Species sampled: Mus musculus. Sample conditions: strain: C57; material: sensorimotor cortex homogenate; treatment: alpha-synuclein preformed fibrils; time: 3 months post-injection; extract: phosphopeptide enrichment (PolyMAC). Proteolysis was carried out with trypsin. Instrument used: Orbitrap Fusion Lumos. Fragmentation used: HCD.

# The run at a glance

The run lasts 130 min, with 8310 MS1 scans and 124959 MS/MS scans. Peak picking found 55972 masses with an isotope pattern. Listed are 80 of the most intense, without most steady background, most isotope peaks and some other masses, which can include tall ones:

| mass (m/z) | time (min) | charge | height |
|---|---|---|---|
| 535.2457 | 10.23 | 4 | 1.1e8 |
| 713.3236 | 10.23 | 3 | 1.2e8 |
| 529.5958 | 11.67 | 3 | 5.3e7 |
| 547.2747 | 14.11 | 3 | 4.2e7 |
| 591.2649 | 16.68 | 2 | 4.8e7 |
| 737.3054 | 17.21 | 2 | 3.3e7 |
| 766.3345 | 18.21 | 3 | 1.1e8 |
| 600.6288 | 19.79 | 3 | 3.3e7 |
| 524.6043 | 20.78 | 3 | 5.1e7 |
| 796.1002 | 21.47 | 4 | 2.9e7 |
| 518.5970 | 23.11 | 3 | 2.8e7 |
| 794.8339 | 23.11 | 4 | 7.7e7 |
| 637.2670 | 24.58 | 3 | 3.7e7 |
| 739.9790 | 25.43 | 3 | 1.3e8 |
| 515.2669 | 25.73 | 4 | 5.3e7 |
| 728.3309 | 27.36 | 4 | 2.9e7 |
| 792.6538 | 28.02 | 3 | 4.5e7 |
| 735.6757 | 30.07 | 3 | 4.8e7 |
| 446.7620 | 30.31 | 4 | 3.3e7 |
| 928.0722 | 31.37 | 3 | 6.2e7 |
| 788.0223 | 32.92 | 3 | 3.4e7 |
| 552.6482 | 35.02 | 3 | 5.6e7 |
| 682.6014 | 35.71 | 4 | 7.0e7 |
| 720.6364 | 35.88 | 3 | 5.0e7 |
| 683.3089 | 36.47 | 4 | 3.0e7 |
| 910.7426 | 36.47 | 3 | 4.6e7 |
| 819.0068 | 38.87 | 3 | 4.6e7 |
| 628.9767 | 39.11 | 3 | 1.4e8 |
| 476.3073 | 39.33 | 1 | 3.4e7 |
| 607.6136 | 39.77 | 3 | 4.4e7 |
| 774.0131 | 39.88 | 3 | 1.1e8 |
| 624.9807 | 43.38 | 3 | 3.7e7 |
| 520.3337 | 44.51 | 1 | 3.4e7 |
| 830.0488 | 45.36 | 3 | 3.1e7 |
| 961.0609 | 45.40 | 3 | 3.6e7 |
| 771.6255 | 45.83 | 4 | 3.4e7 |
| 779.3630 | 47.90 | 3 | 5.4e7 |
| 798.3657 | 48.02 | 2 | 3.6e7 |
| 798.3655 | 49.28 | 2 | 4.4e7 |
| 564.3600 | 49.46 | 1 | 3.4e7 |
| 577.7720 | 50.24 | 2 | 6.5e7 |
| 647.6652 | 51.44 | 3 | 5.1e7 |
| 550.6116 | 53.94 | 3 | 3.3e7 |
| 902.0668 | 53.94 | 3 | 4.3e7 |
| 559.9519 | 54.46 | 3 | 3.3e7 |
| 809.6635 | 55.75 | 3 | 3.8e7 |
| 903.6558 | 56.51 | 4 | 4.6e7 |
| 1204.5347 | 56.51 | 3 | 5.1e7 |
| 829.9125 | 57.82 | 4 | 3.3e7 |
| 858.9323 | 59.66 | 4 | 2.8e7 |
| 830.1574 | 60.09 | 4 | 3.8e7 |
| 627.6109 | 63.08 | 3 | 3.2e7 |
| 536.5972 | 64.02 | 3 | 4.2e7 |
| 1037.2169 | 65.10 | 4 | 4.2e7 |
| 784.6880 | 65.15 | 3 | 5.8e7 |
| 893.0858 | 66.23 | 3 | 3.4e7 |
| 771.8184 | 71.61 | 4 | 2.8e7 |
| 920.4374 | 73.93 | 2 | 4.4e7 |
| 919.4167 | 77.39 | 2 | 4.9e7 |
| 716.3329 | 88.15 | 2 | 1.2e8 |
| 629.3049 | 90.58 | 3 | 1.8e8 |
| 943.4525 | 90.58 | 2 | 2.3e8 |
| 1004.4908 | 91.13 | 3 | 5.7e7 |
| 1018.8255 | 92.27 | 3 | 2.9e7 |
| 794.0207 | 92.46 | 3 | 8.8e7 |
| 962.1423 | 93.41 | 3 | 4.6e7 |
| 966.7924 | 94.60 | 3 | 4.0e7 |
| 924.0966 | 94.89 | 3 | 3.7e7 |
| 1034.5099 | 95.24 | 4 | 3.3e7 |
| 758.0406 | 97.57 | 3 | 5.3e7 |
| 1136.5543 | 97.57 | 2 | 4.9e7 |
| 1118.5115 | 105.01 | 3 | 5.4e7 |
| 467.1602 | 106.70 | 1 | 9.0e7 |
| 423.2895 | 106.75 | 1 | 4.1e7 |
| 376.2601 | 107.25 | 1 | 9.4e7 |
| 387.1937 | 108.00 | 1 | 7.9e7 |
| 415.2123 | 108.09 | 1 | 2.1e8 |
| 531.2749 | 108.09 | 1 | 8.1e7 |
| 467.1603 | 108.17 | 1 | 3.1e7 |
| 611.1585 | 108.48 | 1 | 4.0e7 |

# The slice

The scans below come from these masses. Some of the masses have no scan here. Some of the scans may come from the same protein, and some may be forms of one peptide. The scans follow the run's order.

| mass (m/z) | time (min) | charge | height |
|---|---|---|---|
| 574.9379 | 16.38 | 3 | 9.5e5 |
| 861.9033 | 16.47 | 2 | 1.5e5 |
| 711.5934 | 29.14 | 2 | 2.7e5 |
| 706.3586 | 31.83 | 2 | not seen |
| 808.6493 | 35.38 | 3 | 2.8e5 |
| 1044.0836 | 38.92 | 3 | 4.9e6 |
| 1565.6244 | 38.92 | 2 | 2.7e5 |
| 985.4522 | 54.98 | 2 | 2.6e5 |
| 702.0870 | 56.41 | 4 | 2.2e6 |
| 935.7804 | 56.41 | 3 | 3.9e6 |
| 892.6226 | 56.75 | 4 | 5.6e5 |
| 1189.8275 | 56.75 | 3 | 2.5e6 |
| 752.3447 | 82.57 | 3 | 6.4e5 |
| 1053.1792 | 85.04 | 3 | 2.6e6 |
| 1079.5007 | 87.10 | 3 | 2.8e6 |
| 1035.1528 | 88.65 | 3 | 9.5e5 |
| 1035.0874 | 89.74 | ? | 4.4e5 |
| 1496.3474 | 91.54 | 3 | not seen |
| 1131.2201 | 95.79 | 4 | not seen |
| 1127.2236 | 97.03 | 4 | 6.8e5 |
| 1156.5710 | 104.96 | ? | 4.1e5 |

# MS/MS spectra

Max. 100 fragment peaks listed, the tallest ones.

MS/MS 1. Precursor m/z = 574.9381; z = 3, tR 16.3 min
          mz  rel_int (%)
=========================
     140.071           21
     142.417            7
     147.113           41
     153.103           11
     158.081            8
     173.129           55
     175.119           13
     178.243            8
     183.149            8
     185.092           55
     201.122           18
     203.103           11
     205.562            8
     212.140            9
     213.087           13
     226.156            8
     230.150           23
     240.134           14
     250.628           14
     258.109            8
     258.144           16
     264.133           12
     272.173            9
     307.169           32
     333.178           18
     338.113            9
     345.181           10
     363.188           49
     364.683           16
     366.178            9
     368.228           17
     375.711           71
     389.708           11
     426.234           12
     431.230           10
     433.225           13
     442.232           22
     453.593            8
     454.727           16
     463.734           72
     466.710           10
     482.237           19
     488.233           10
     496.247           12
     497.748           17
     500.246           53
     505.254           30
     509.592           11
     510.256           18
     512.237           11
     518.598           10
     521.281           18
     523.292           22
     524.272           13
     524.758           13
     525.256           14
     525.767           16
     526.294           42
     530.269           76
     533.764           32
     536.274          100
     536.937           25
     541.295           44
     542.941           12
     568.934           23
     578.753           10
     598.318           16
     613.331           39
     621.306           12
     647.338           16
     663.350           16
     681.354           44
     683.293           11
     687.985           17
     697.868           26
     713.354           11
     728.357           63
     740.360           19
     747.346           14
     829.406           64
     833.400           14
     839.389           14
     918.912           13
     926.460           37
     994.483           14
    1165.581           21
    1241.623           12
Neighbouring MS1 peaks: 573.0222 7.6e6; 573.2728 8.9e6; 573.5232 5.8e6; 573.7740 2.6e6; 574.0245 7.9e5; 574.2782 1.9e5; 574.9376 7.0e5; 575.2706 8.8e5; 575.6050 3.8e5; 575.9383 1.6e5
Best match: ETTKVGT[Phospho]PTDIHSEK
Conf.: 0.99
Protein: Ankyrin-2 (Ank2, Q8C8R3)
Explained peaks:
147.113,y1 +K
363.188,y3 +SE
500.246,y4 +H
250.628,y4(2+)
613.331,y5 +I
307.169,y5(2+)
728.357,y6 +D
364.683,y6(2+)
829.406,y7 +T
926.460,y8 +P
463.734,y8(2+)
258.144,y2-H2O
345.181,y3-H2O
482.237,y4-H2O
454.727,y8-H2O(2+)
505.254,y9-H3PO4(2+)
533.764,y10-H3PO4(2+)
1165.581,y11-H3PO4
647.338,y12-H3PO4(2+)
697.868,y13-H3PO4(2+)
213.087,b2-H2O
442.232,b4-H2O
541.295,b5-H2O
598.318,b6-H2O
203.103,a2
568.934,p-H2O(3+)
212.140,internal-TK-H2O
230.150,internal-TK
338.113,internal-VGT[Phospho]
366.178,internal-DIH

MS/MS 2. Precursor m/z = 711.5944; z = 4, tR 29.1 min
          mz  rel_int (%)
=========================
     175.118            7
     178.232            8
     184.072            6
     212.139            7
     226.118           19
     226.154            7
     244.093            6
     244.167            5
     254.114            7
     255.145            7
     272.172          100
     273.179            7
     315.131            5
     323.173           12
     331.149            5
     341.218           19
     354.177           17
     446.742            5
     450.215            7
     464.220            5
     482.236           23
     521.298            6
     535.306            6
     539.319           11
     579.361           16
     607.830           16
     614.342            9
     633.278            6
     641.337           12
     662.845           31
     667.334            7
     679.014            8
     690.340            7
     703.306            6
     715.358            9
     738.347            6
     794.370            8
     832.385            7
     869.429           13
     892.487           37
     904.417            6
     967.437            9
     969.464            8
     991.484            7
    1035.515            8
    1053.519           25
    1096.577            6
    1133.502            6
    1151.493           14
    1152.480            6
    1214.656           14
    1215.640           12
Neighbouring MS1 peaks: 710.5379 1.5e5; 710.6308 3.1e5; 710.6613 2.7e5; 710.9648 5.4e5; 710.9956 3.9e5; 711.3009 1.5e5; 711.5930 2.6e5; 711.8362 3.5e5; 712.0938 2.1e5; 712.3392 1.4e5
Best match: GS[Phospho]GVAQSPQQQPQQQPPQPQQPTPPK
Conf.: 0.80
Not ruled out: GSGVAQS[Phospho]PQQQPQQQPPQPQQPTPPK (confidence 0.10)
The site of the modification is ambiguous.
Protein: Phosphofurin acidic cluster sorting protein 1 (Pacs1, Q8K212)
Explained peaks, taking the likeliest candidate:
244.167,y2 +PK
341.218,y3 +P
539.319,y5 +PT
892.487,y8 +PQQ
446.742,y8(2+)
1214.656,y11 +PPQ
607.830,y11(2+)
226.154,y2-H2O
184.072,b3-H3PO4
354.177,b5-H3PO4
482.236,b6-H3PO4
794.370,b9-H3PO4
323.173,internal-QPP

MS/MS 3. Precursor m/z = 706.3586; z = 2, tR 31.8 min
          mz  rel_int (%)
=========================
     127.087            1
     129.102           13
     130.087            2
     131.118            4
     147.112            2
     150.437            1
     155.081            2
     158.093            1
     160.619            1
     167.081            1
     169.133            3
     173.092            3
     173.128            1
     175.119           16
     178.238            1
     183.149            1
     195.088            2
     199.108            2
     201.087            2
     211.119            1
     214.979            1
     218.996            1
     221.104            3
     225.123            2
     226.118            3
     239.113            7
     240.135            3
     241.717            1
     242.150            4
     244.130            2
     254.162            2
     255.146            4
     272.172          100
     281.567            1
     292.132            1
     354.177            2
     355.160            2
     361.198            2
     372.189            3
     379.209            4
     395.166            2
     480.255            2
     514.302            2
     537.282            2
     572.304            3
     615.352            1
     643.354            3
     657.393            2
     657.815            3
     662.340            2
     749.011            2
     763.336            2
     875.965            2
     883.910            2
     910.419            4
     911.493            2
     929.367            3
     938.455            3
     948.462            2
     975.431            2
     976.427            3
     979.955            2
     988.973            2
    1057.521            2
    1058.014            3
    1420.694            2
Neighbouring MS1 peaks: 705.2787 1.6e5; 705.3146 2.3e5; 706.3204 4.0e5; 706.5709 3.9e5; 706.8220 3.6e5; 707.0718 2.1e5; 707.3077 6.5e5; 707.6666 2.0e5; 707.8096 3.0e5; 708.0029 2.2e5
Best match: ATFS[Phospho]PIVTLEPR at M+1
Conf.: 0.50
Protein: Ankyrin-2 (Ank2, Q8C8R3), if the peptide is right
Explained peaks:
175.119,y1 +R
272.172,y2 +P
514.302,y4 +LE
615.352,y5 +T
173.092,b2 +AT
158.093,y1-NH3
254.162,y2-H2O
255.146,y2-NH3
537.282,y9-H2O(2+)
155.081,b2-H2O

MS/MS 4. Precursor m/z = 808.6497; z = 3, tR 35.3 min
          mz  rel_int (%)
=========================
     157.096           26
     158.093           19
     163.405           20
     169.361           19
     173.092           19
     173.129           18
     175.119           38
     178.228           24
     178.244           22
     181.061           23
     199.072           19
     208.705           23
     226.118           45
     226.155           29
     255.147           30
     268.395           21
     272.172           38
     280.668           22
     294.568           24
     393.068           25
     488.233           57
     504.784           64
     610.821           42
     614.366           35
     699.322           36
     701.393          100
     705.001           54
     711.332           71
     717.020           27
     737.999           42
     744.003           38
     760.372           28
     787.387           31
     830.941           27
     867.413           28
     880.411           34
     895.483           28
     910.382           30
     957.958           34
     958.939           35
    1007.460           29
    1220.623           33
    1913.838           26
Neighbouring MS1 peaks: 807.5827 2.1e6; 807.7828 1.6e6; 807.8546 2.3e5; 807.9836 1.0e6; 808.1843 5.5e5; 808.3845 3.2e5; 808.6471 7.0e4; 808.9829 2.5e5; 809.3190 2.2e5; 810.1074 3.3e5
Best match: TNS[Phospho]S[Phospho]DSERS[Phospho]PDLGHSTQIPR
Conf.: 0.50
Not ruled out: T[Phospho]NSS[Phospho]DSERS[Phospho]PDLGHSTQIPR (confidence 0.10); T[Phospho]NS[Phospho]SDSERS[Phospho]PDLGHSTQIPR (confidence 0.10); TNS[Phospho]S[Phospho]DS[Phospho]ERSPDLGHSTQIPR (confidence 0.05)
The site of the modification is ambiguous.
Protein: Phosphofurin acidic cluster sorting protein 1 (Pacs1, Q8K212), if the peptide is right
Explained peaks, taking the likeliest candidate:
175.119,y1 +R
272.172,y2 +P
614.366,y5 +TQI
701.393,y6 +S
895.483,y8 +GH
504.784,y9(2+) +L
1220.623,y11 +PD
610.821,y11(2+)
880.411,y15(2+)
158.093,y1-NH3
255.147,y2-NH3
199.072,b2-NH3

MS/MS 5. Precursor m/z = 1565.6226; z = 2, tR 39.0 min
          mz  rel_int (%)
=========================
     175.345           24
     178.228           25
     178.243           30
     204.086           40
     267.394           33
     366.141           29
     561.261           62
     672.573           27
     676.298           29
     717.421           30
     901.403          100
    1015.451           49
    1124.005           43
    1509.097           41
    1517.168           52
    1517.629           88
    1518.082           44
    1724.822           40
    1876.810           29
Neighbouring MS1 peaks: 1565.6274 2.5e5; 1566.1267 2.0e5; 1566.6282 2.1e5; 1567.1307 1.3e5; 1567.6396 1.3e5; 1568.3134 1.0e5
Best match: ESESDQEPEEEIGMTS[Phospho]EKNPQDEQER
Conf.: 0.40
Not ruled out: ESESDQEPEEEIGMT[Phospho]SEKNPQDEQER (confidence 0.10); ESES[Phospho]DQEPEEEIGMTSEKNPQDEQER (confidence 0.05); ES[Phospho]ESDQEPEEEIGMTSEKNPQDEQER (confidence 0.05)
The site of the modification is ambiguous.
Protein: a variant or close relative of Ankyrin-2 (Ank2, Q8C8R3), if the peptide is right
Explained peaks, taking the likeliest candidate:
561.261,y4
676.298,y5 +D
901.403,y7 +PQ
1015.451,y8 +N

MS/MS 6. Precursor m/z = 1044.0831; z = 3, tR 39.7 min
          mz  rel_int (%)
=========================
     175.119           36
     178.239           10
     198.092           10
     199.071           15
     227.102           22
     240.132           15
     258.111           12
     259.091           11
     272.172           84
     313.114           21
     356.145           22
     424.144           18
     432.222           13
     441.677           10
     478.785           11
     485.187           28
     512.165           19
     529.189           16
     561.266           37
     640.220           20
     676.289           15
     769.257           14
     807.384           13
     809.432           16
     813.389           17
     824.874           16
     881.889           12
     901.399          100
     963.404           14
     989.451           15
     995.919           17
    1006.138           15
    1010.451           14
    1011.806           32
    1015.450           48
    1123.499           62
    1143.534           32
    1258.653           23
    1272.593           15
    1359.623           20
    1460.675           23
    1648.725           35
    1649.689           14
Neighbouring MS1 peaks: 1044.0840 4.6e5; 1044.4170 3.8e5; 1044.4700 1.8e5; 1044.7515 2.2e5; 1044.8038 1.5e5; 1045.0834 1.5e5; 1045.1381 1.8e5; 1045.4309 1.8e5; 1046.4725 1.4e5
Best match: ES[Phospho]ESDQEPEEEIGMTSEKNPQDEQER
Conf.: 0.55
Not ruled out: ESES[Phospho]DQEPEEEIGMTSEKNPQDEQER (confidence 0.40)
The site of the modification is ambiguous.
Protein: a variant or close relative of Ankyrin-2 (Ank2, Q8C8R3)
Explained peaks, taking the likeliest candidate:
175.119,y1 +R
432.222,y3 +QE
561.266,y4 +E
676.289,y5 +D
901.399,y7 +PQ
1015.450,y8 +N
1143.534,y9 +K
1272.593,y10 +E
1359.623,y11 +S
1460.675,y12 +T
1648.725,y14 +GM
824.874,y14(2+)
1010.451,y17(2+) +EEI
1123.499,y19(2+) +PE
199.071,b2-H3PO4
227.102,internal-EP
258.111,internal-QE
259.091,internal-EE
356.145,internal-EPE
485.187,internal-EPEE

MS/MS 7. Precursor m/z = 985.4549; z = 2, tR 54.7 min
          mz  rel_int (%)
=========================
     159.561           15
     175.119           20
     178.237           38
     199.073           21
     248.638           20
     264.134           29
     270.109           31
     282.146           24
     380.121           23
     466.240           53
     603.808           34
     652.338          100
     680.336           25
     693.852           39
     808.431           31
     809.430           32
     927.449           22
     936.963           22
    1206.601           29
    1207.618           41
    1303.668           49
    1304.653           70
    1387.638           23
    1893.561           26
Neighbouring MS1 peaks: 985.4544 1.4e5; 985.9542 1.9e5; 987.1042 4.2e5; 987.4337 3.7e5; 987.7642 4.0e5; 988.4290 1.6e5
Best match: [Acetyl]-SSAPTT[Phospho]PPSVDKVDGFSR
Conf.: 0.70
Not ruled out: [Acetyl]-SS[Phospho]APTTPPSVDKVDGFSR (confidence 0.15); [Acetyl]-S[Phospho]SAPTTPPSVDKVDGFSR (confidence 0.05)
The site of the modification is ambiguous.
Protein: Serine/threonine-protein phosphatase 2A 56 kDa regulatory subunit epsilon isoform (Ppp2r5e, Q61151)
Explained peaks, taking the likeliest candidate:
175.119,y1 +R
466.240,y4 +GFS
680.336,y6 +VD
808.431,y7 +K
1206.601,y11
603.808,y11(2+)
1303.668,y12 +P
652.338,y12(2+)
693.852,y13-H3PO4(2+)
199.073,b2-H2O
270.109,b3-H2O
264.134,internal-PPS-H2O
282.146,internal-PPS
380.121,internal-PTT[Phospho]
809.430,y7 13C

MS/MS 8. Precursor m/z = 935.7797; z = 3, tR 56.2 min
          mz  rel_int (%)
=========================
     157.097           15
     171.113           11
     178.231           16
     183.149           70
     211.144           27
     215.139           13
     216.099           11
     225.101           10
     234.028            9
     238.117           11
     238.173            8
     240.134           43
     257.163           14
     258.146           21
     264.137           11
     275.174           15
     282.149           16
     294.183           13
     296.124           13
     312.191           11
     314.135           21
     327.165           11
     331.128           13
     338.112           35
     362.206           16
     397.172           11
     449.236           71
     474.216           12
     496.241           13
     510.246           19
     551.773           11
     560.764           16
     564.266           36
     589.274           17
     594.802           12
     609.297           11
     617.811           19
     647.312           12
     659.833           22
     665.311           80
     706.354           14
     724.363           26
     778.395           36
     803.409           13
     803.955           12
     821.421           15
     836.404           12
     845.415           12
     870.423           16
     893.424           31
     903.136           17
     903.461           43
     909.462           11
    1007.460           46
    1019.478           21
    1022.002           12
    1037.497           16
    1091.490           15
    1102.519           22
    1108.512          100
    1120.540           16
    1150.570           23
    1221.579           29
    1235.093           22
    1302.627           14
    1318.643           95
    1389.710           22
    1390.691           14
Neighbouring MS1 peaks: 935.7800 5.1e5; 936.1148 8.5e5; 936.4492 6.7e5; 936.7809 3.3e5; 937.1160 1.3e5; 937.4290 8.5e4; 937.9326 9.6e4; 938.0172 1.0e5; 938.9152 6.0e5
Best match: VGT[Phospho]PTDIHSEKELPITNDITDSSQK
Conf.: 0.90
Not ruled out: VGTPTDIHS[Phospho]EKELPITNDITDSSQK (confidence 0.05)
The site of the modification is ambiguous.
Protein: Ankyrin-2 (Ank2, Q8C8R3)
Explained peaks, taking the likeliest candidate:
275.174,y2 +QK
362.206,y3 +S
449.236,y4 +S
564.266,y5 +D
665.311,y6 +T
778.395,y7 +I
893.424,y8 +D
1007.460,y9 +N
1108.512,y10 +T
1221.579,y11 +I
1318.643,y12 +P
659.833,y12(2+)
909.462,y16(2+)
157.097,b2 +VG
338.112,b3 +T[Phospho]
257.163,y2-H2O
258.146,y2-NH3
647.312,y6-H2O
1091.490,y10-NH3
240.134,b3-H3PO4
803.409,b8-H3PO4
1019.478,b10-H3PO4
510.246,b10-H3PO4(2+)
1389.710,b13-H3PO4
903.136,p-H3PO4(3+)
183.149,internal-LP-CO
211.144,internal-LP
215.139,internal-IT
216.099,internal-TN
225.101,internal-HS
294.183,internal-PIT-H2O
296.124,internal-PTD-H2O
312.191,internal-PIT
314.135,internal-PTD
331.128,internal-TND

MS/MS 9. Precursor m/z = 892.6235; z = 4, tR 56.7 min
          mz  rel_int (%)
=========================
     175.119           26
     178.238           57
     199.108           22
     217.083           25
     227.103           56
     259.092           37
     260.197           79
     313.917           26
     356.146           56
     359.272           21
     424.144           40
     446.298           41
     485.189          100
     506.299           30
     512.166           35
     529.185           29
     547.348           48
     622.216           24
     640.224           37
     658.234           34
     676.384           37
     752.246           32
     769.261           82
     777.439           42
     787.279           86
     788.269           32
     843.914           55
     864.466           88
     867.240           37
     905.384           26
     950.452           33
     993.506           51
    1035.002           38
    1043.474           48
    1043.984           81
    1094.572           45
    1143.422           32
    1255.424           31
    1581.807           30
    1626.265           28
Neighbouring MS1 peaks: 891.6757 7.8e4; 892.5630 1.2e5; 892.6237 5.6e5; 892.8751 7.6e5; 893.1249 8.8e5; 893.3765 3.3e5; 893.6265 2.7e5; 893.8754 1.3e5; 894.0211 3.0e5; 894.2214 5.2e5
Best match: ESES[Phospho]DQEPEEEIGMTSEKNDETESTETSVLK
Conf.: 0.80
Not ruled out: ES[Phospho]ESDQEPEEEIGMTSEKNDETESTETSVLK (confidence 0.05)
The site of the modification is ambiguous.
Protein: Ankyrin-2 (Ank2, Q8C8R3)
Explained peaks, taking the likeliest candidate:
260.197,y2 +LK
359.272,y3 +V
446.298,y4 +S
547.348,y5 +T
676.384,y6 +E
777.439,y7 +T
864.466,y8 +S
993.506,y9 +E
1094.572,y10 +T
1043.474,y19(2+)
217.083,b2 +ES
658.234,b6-H3PO4
787.279,b7-H3PO4
867.240,b7-H2O
356.146,internal-EPE
485.189,internal-EPEE
1043.984,y19(2+) 13C

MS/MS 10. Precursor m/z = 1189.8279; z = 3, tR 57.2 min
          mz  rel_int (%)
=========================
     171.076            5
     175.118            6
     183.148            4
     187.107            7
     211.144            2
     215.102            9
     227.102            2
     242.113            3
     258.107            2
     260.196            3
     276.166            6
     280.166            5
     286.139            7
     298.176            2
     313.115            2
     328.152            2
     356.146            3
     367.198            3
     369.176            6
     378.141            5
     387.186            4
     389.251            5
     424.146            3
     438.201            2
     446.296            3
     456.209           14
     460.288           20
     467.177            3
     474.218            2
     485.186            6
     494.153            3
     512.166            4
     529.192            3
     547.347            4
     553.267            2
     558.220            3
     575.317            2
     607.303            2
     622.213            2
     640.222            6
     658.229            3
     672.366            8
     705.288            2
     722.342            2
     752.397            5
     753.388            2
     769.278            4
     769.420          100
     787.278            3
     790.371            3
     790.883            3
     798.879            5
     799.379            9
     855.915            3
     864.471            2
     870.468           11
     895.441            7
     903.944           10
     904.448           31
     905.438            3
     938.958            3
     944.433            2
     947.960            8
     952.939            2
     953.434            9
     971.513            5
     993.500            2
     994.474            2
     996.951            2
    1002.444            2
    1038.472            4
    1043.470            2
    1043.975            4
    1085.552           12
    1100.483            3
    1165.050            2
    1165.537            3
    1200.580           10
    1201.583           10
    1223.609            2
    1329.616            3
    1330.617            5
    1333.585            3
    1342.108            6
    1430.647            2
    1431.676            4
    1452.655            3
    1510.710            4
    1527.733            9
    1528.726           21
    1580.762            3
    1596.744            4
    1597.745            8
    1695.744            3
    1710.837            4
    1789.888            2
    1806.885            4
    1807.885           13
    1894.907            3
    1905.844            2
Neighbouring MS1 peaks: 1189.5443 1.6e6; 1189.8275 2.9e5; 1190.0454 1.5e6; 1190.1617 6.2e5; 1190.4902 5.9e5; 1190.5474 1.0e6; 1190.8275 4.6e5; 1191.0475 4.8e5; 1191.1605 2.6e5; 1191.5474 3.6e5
Best match: ESES[Phospho]DQEPEEEIGMTSEKNDETESTETSVLK
Conf.: 0.50
Not ruled out: ES[Phospho]ESDQEPEEEIGMTSEKNDETESTETSVLK (confidence 0.35)
The site of the modification is ambiguous.
Protein: Ankyrin-2 (Ank2, Q8C8R3)
Explained peaks, taking the likeliest candidate:
260.196,y2 +LK
446.296,y4 +SV
547.347,y5 +T
864.471,y8 +STE
993.500,y9 +E
1223.609,y11 +ET
1452.655,y13 +ND
1580.762,y14 +K
790.883,y14(2+)
1043.470,y19(2+)
1342.108,y24(2+)
1333.585,y24-NH3(2+)
658.229,b6-H3PO4
787.278,b7-H3PO4
1043.975,y19(2+) 13C

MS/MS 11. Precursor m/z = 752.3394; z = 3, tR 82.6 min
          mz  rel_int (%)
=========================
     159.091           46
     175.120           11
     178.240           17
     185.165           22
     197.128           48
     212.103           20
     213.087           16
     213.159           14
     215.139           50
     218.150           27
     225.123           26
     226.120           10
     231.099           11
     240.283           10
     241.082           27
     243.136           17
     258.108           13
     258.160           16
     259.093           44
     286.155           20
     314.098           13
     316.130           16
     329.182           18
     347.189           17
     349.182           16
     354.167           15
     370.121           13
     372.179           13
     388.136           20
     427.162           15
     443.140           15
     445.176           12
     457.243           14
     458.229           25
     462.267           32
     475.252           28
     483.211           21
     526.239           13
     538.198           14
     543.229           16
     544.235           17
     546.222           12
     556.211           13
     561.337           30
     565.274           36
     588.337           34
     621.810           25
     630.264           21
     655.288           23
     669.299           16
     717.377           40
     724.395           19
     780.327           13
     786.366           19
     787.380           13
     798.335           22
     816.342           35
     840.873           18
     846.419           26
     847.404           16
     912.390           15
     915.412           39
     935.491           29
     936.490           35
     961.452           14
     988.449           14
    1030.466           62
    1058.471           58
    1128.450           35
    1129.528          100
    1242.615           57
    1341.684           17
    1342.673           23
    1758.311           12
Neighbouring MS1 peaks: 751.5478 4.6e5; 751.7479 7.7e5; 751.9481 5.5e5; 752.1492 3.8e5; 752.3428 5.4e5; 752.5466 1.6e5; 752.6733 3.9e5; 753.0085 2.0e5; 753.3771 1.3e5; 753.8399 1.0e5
Best match: ELEEEWVIVS[Phospho]DEEIQEAK
Conf.: 0.99
Protein: Ankyrin-2 (Ank2, Q8C8R3)
Explained peaks:
218.150,y2 +AK
347.189,y3 +E
475.252,y4 +Q
588.337,y5 +I
717.377,y6 +E
846.419,y7 +E
961.452,y8 +D
1128.450,y9 +S[Phospho]
243.136,b2 +EL
372.179,b3 +E
630.264,b5 +EE
816.342,b6 +W
915.412,b7 +V
329.182,y3-H2O
457.243,y4-H2O
458.229,y4-NH3
286.155,y5-NH3(2+)
1030.466,y9-H3PO4
556.211,y9-NH3(2+)
1129.528,y10-H3PO4
565.274,y10-H3PO4(2+)
1242.615,y11-H3PO4
621.810,y11-H3PO4(2+)
1341.684,y12-H3PO4
225.123,b2-H2O
354.167,b3-H2O
483.211,b4-H2O
798.335,b6-H2O
215.139,a2
185.165,internal-VI-CO
213.159,internal-VI
231.099,internal-EE-CO
241.082,internal-EE-H2O
258.108,internal-QE
259.093,internal-EE
316.130,internal-EW
388.136,internal-EEE
427.162,internal-EEW-H2O
445.176,internal-EEW
159.091,immonium W
Likely also present: HGGYQPSDEHKTDLNPDNLQGGDDLDPNYVLSSR, 5+, precursor 751.55. Ions: y1 175.120, y3 349.182, y4 462.267, b5 543.229, y5 561.337

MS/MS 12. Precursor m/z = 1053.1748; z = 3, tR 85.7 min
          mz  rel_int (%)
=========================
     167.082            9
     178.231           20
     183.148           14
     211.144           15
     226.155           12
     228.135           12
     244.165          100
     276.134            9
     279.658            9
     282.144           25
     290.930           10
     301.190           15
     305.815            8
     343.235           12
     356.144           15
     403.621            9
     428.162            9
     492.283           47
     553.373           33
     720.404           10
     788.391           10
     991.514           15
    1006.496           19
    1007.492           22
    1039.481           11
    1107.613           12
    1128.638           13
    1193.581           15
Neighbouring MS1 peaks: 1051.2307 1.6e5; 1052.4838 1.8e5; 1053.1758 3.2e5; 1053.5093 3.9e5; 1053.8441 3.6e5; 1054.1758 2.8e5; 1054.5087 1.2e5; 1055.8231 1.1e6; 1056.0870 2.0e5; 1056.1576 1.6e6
Best match: VQPPS[Phospho]PLPSSIDSNSSPEEATQFQPIVPK at M+1
Conf.: 0.20
Not ruled out: VQPPSPLPSSIDSNSS[Phospho]PEEATQFQPIVPK at M+1 (confidence 0.15); VQPPS[Phospho]PLPSSIDSN[Deamidated]SSPEEATQFQPIVPK (confidence 0.05); VQPPSPLPSSIDSNS[Phospho]SPEEATQFQPIVPK at M+1 (confidence 0.05)
Protein: Ankyrin-2 (Ank2, Q8C8R3), if the peptide is right
Explained peaks, taking the likeliest candidate:
244.165,y2 +PK
343.235,y3 +V
553.373,y5 +PI
1128.638,y10
228.135,b2 +VQ
226.155,y2-H2O
356.144,internal-PEE

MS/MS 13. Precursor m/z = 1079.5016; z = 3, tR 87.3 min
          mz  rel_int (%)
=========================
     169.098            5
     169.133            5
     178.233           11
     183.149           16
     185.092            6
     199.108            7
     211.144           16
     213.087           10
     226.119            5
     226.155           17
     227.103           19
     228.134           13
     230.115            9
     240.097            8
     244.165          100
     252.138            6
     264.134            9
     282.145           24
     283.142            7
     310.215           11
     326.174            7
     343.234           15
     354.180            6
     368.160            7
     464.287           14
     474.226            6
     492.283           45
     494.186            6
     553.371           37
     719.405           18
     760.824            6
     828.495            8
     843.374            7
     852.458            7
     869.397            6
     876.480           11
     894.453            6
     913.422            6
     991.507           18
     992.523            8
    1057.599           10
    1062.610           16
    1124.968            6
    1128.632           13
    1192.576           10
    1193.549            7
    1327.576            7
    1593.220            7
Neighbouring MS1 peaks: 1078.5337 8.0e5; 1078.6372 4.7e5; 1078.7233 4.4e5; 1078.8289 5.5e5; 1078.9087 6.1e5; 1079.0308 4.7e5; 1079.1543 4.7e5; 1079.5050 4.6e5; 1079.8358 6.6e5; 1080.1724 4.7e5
Best match: VQPPSPLPS[Phospho]SIDSNSS[Phospho]PEEATQFQPIVPK
Conf.: 0.15
Not ruled out: VQPPSPLPSS[Phospho]IDSNSS[Phospho]PEEATQFQPIVPK (confidence 0.15); VQPPSPLPSSIDSNS[Phospho]S[Phospho]PEEATQFQPIVPK (confidence 0.15); VQPPSPLPSSIDS[Phospho]NSS[Phospho]PEEATQFQPIVPK (confidence 0.15)
The site of the modification is ambiguous.
Protein: Ankyrin-2 (Ank2, Q8C8R3), if the peptide is right
Explained peaks, taking the likeliest candidate:
244.165,y2 +PK
343.234,y3 +V
553.371,y5 +PI
828.495,y7 +FQ
1057.599,y9 +TQ
1128.632,y10 +A
869.397,y15(2+)
228.134,b2 +VQ
719.405,b7
226.155,y2-H2O
264.134,internal-PPS-H2O
282.145,internal-PPS
492.283,internal-PPSPL

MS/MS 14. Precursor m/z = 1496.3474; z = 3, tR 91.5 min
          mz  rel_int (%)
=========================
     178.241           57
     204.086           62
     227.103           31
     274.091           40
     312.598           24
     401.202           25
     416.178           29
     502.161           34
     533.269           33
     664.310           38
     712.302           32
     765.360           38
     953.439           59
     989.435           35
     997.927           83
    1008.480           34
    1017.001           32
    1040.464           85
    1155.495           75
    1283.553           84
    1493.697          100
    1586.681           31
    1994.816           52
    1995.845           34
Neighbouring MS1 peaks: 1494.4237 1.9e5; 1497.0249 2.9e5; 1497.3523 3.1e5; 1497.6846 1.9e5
Best match: EIASPSS[Phospho]PVKVEVTITDQALESMPEDC[Carbamidomethyl]PIQDSSTTMQTER
Conf.: 0.65
Not ruled out: EIASPS[Phospho]SPVKVEVTITDQALESMPEDC[Carbamidomethyl]PIQDSSTTMQTER (confidence 0.10); EIAS[Phospho]PSSPVKVEVTITDQALESMPEDC[Carbamidomethyl]PIQDSSTTMQTER (confidence 0.10)
The site of the modification is ambiguous.
Protein: Ankyrin-2 (Ank2, Q8C8R3)
Explained peaks, taking the likeliest candidate:
533.269,y4
664.310,y5 +M
765.360,y6 +T
953.439,y8 +ST
1040.464,y9 +S
1155.495,y10 +D
1283.553,y11 +Q
1493.697,y13 +PI
997.927,y17(2+)
401.202,b4
1017.001,b19(2+)
1008.480,b19-NH3(2+)
227.103,internal-PE
416.178,internal-TDQA
502.161,internal-PEDC[Carbamidomethyl]
712.302,internal-PEDC[Carbamidomethyl]PI

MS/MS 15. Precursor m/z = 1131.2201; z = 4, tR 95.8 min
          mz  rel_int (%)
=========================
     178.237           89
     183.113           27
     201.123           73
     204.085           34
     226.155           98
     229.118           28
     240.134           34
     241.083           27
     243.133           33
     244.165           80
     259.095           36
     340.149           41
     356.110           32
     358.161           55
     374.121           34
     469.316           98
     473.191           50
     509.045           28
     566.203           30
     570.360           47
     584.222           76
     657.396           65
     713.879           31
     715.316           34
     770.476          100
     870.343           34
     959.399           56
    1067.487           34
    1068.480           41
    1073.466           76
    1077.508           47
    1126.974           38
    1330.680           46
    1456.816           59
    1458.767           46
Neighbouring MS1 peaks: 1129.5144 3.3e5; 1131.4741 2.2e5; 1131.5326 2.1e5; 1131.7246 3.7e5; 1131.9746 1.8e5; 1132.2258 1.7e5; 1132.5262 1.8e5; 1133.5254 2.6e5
Best match: EVEEDLDELYDS[Phospho]LEM[Oxidation]YNPSDS[Phospho]GPEMEETESILSTPKPK
Conf.: 0.15
Not ruled out: EVEEDLDELYDS[Phospho]LEM[Oxidation]YNPS[Phospho]DSGPEMEETESILSTPKPK (confidence 0.15); EVEEDLDELYDSLEM[Oxidation]YNPS[Phospho]DS[Phospho]GPEMEETESILSTPKPK (confidence 0.10); EVEEDLDELYDS[Phospho]LEM[Oxidation]Y[Phospho]NPSDSGPEMEETESILSTPKPK (confidence 0.05)
The site of the modification is ambiguous.
Protein: Phosphofurin acidic cluster sorting protein 1 (Pacs1, Q8K212), if the peptide is right
Explained peaks, taking the likeliest candidate:
244.165,y2 +PK
469.316,y4 +PK
570.360,y5 +T
657.396,y6 +S
770.476,y7 +L
1458.767,y13
229.118,b2 +EV
358.161,b3 +E
715.316,b6 +EDL
226.155,y2-H2O
340.149,b3-H2O
584.222,b5-H2O
201.123,a2
1126.974,p-NH3(4+)
241.083,internal-EE-H2O
243.133,internal-EL
259.095,internal-EE
356.110,internal-EED-H2O
374.121,internal-EED
473.191,internal-VEED

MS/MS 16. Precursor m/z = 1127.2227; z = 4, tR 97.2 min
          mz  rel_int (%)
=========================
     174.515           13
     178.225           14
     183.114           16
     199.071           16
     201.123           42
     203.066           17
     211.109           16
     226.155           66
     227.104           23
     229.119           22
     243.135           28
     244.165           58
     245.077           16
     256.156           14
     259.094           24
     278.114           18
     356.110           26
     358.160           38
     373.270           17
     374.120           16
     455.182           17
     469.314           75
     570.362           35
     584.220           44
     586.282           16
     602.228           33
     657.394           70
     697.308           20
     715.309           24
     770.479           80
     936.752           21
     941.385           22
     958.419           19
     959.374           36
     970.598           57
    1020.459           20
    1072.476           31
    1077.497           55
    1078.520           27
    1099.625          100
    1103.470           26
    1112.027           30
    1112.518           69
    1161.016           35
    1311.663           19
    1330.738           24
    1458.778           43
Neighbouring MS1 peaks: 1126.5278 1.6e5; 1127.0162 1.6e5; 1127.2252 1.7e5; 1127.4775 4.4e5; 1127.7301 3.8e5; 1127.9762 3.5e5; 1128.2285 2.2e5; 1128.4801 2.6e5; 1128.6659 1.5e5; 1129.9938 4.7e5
Best match: EVEEDLDELYDSLEMYNPS[Phospho]DS[Phospho]GPEMEETESILSTPKPK
Conf.: 0.60
Not ruled out: EVEEDLDELYDS[Phospho]LEMYNPSDS[Phospho]GPEMEETESILSTPKPK (confidence 0.10)
The site of the modification is ambiguous.
Protein: Phosphofurin acidic cluster sorting protein 1 (Pacs1, Q8K212), if the peptide is right
Explained peaks, taking the likeliest candidate:
244.165,y2 +PK
469.314,y4 +PK
570.362,y5 +T
657.394,y6 +S
770.479,y7 +L
970.598,y9 +SI
1099.625,y10 +E
1458.778,y13 +EET
1020.459,y18(2+)
229.119,b2 +EV
358.160,b3 +E
602.228,b5 +ED
715.309,b6 +L
959.374,b8 +DE
1072.476,b9 +L
226.155,y2-H2O
1161.016,y21-H3PO4(2+)
211.109,b2-H2O
584.220,b5-H2O
697.308,b6-H2O
941.385,b8-H2O
201.123,a2
203.066,internal-DS
227.104,internal-PE
243.135,internal-EL
245.077,internal-ED
259.094,internal-EE
278.114,internal-YN
356.110,internal-EED-H2O
374.120,internal-EED

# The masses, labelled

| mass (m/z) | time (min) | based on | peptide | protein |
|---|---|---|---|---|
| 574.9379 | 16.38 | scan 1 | ETTKVGT[Phospho]PTDIHSEK | Ank2 |
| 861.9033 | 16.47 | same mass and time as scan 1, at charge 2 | ETTKVGT[Phospho]PTDIHSEK | Ank2 |
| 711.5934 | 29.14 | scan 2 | GS[Phospho]GVAQSPQQQPQQQPPQPQQPTPPK (site uncertain) | Pacs1 |
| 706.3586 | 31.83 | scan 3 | ATFS[Phospho]PIVTLEPR at M+1 (only a guess) | Ank2, if the peptide is right |
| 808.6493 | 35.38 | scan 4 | TNS[Phospho]S[Phospho]DSERS[Phospho]PDLGHSTQIPR (uncertain) | Pacs1, if the peptide is right |
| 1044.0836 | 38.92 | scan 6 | ES[Phospho]ESDQEPEEEIGMTSEKNPQDEQER (site uncertain) | a variant or close relative of Ank2 |
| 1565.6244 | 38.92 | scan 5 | ESESDQEPEEEIGMTS[Phospho]EKNPQDEQER (only a guess) | a variant or close relative of Ank2, if the peptide is right |
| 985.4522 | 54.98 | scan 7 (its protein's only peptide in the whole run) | [Acetyl]-SSAPTT[Phospho]PPSVDKVDGFSR (site uncertain) | Ppp2r5e (rests on one peptide) |
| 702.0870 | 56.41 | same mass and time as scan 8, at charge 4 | VGT[Phospho]PTDIHSEKELPITNDITDSSQK (site uncertain) | Ank2 |
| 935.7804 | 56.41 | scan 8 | VGT[Phospho]PTDIHSEKELPITNDITDSSQK (site uncertain) | Ank2 |
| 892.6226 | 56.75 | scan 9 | ESES[Phospho]DQEPEEEIGMTSEKNDETESTETSVLK (site uncertain) | Ank2 |
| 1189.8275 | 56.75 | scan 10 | ESES[Phospho]DQEPEEEIGMTSEKNDETESTETSVLK (site uncertain) | Ank2 |
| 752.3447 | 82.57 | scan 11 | ELEEEWVIVS[Phospho]DEEIQEAK | Ank2 |
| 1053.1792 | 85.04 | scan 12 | VQPPS[Phospho]PLPSSIDSNSSPEEATQFQPIVPK at M+1 (only a guess) | Ank2, if the peptide is right |
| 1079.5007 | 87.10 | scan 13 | VQPPSPLPS[Phospho]SIDSNSS[Phospho]PEEATQFQPIVPK (only a guess) | Ank2, if the peptide is right |
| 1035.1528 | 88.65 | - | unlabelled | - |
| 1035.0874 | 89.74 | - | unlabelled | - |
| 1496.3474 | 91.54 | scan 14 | EIASPSS[Phospho]PVKVEVTITDQALESMPEDC[Carbamidomethyl]PIQDSSTTMQTER (site uncertain) | Ank2 |
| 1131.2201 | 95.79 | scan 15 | EVEEDLDELYDS[Phospho]LEM[Oxidation]YNPSDS[Phospho]GPEMEETESILSTPKPK (only a guess) | Pacs1, if the peptide is right |
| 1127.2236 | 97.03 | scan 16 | EVEEDLDELYDSLEMYNPS[Phospho]DS[Phospho]GPEMEETESILSTPKPK (uncertain) | Pacs1, if the peptide is right |
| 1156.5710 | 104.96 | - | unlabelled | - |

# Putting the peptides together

- Scans 1, 6, 8, 9, 10, 11 and 14: 6 peptides of Ankyrin-2 (Ank2, Q8C8R3) or of its close relatives. Scans 3, 5, 12 and 13 may belong here too.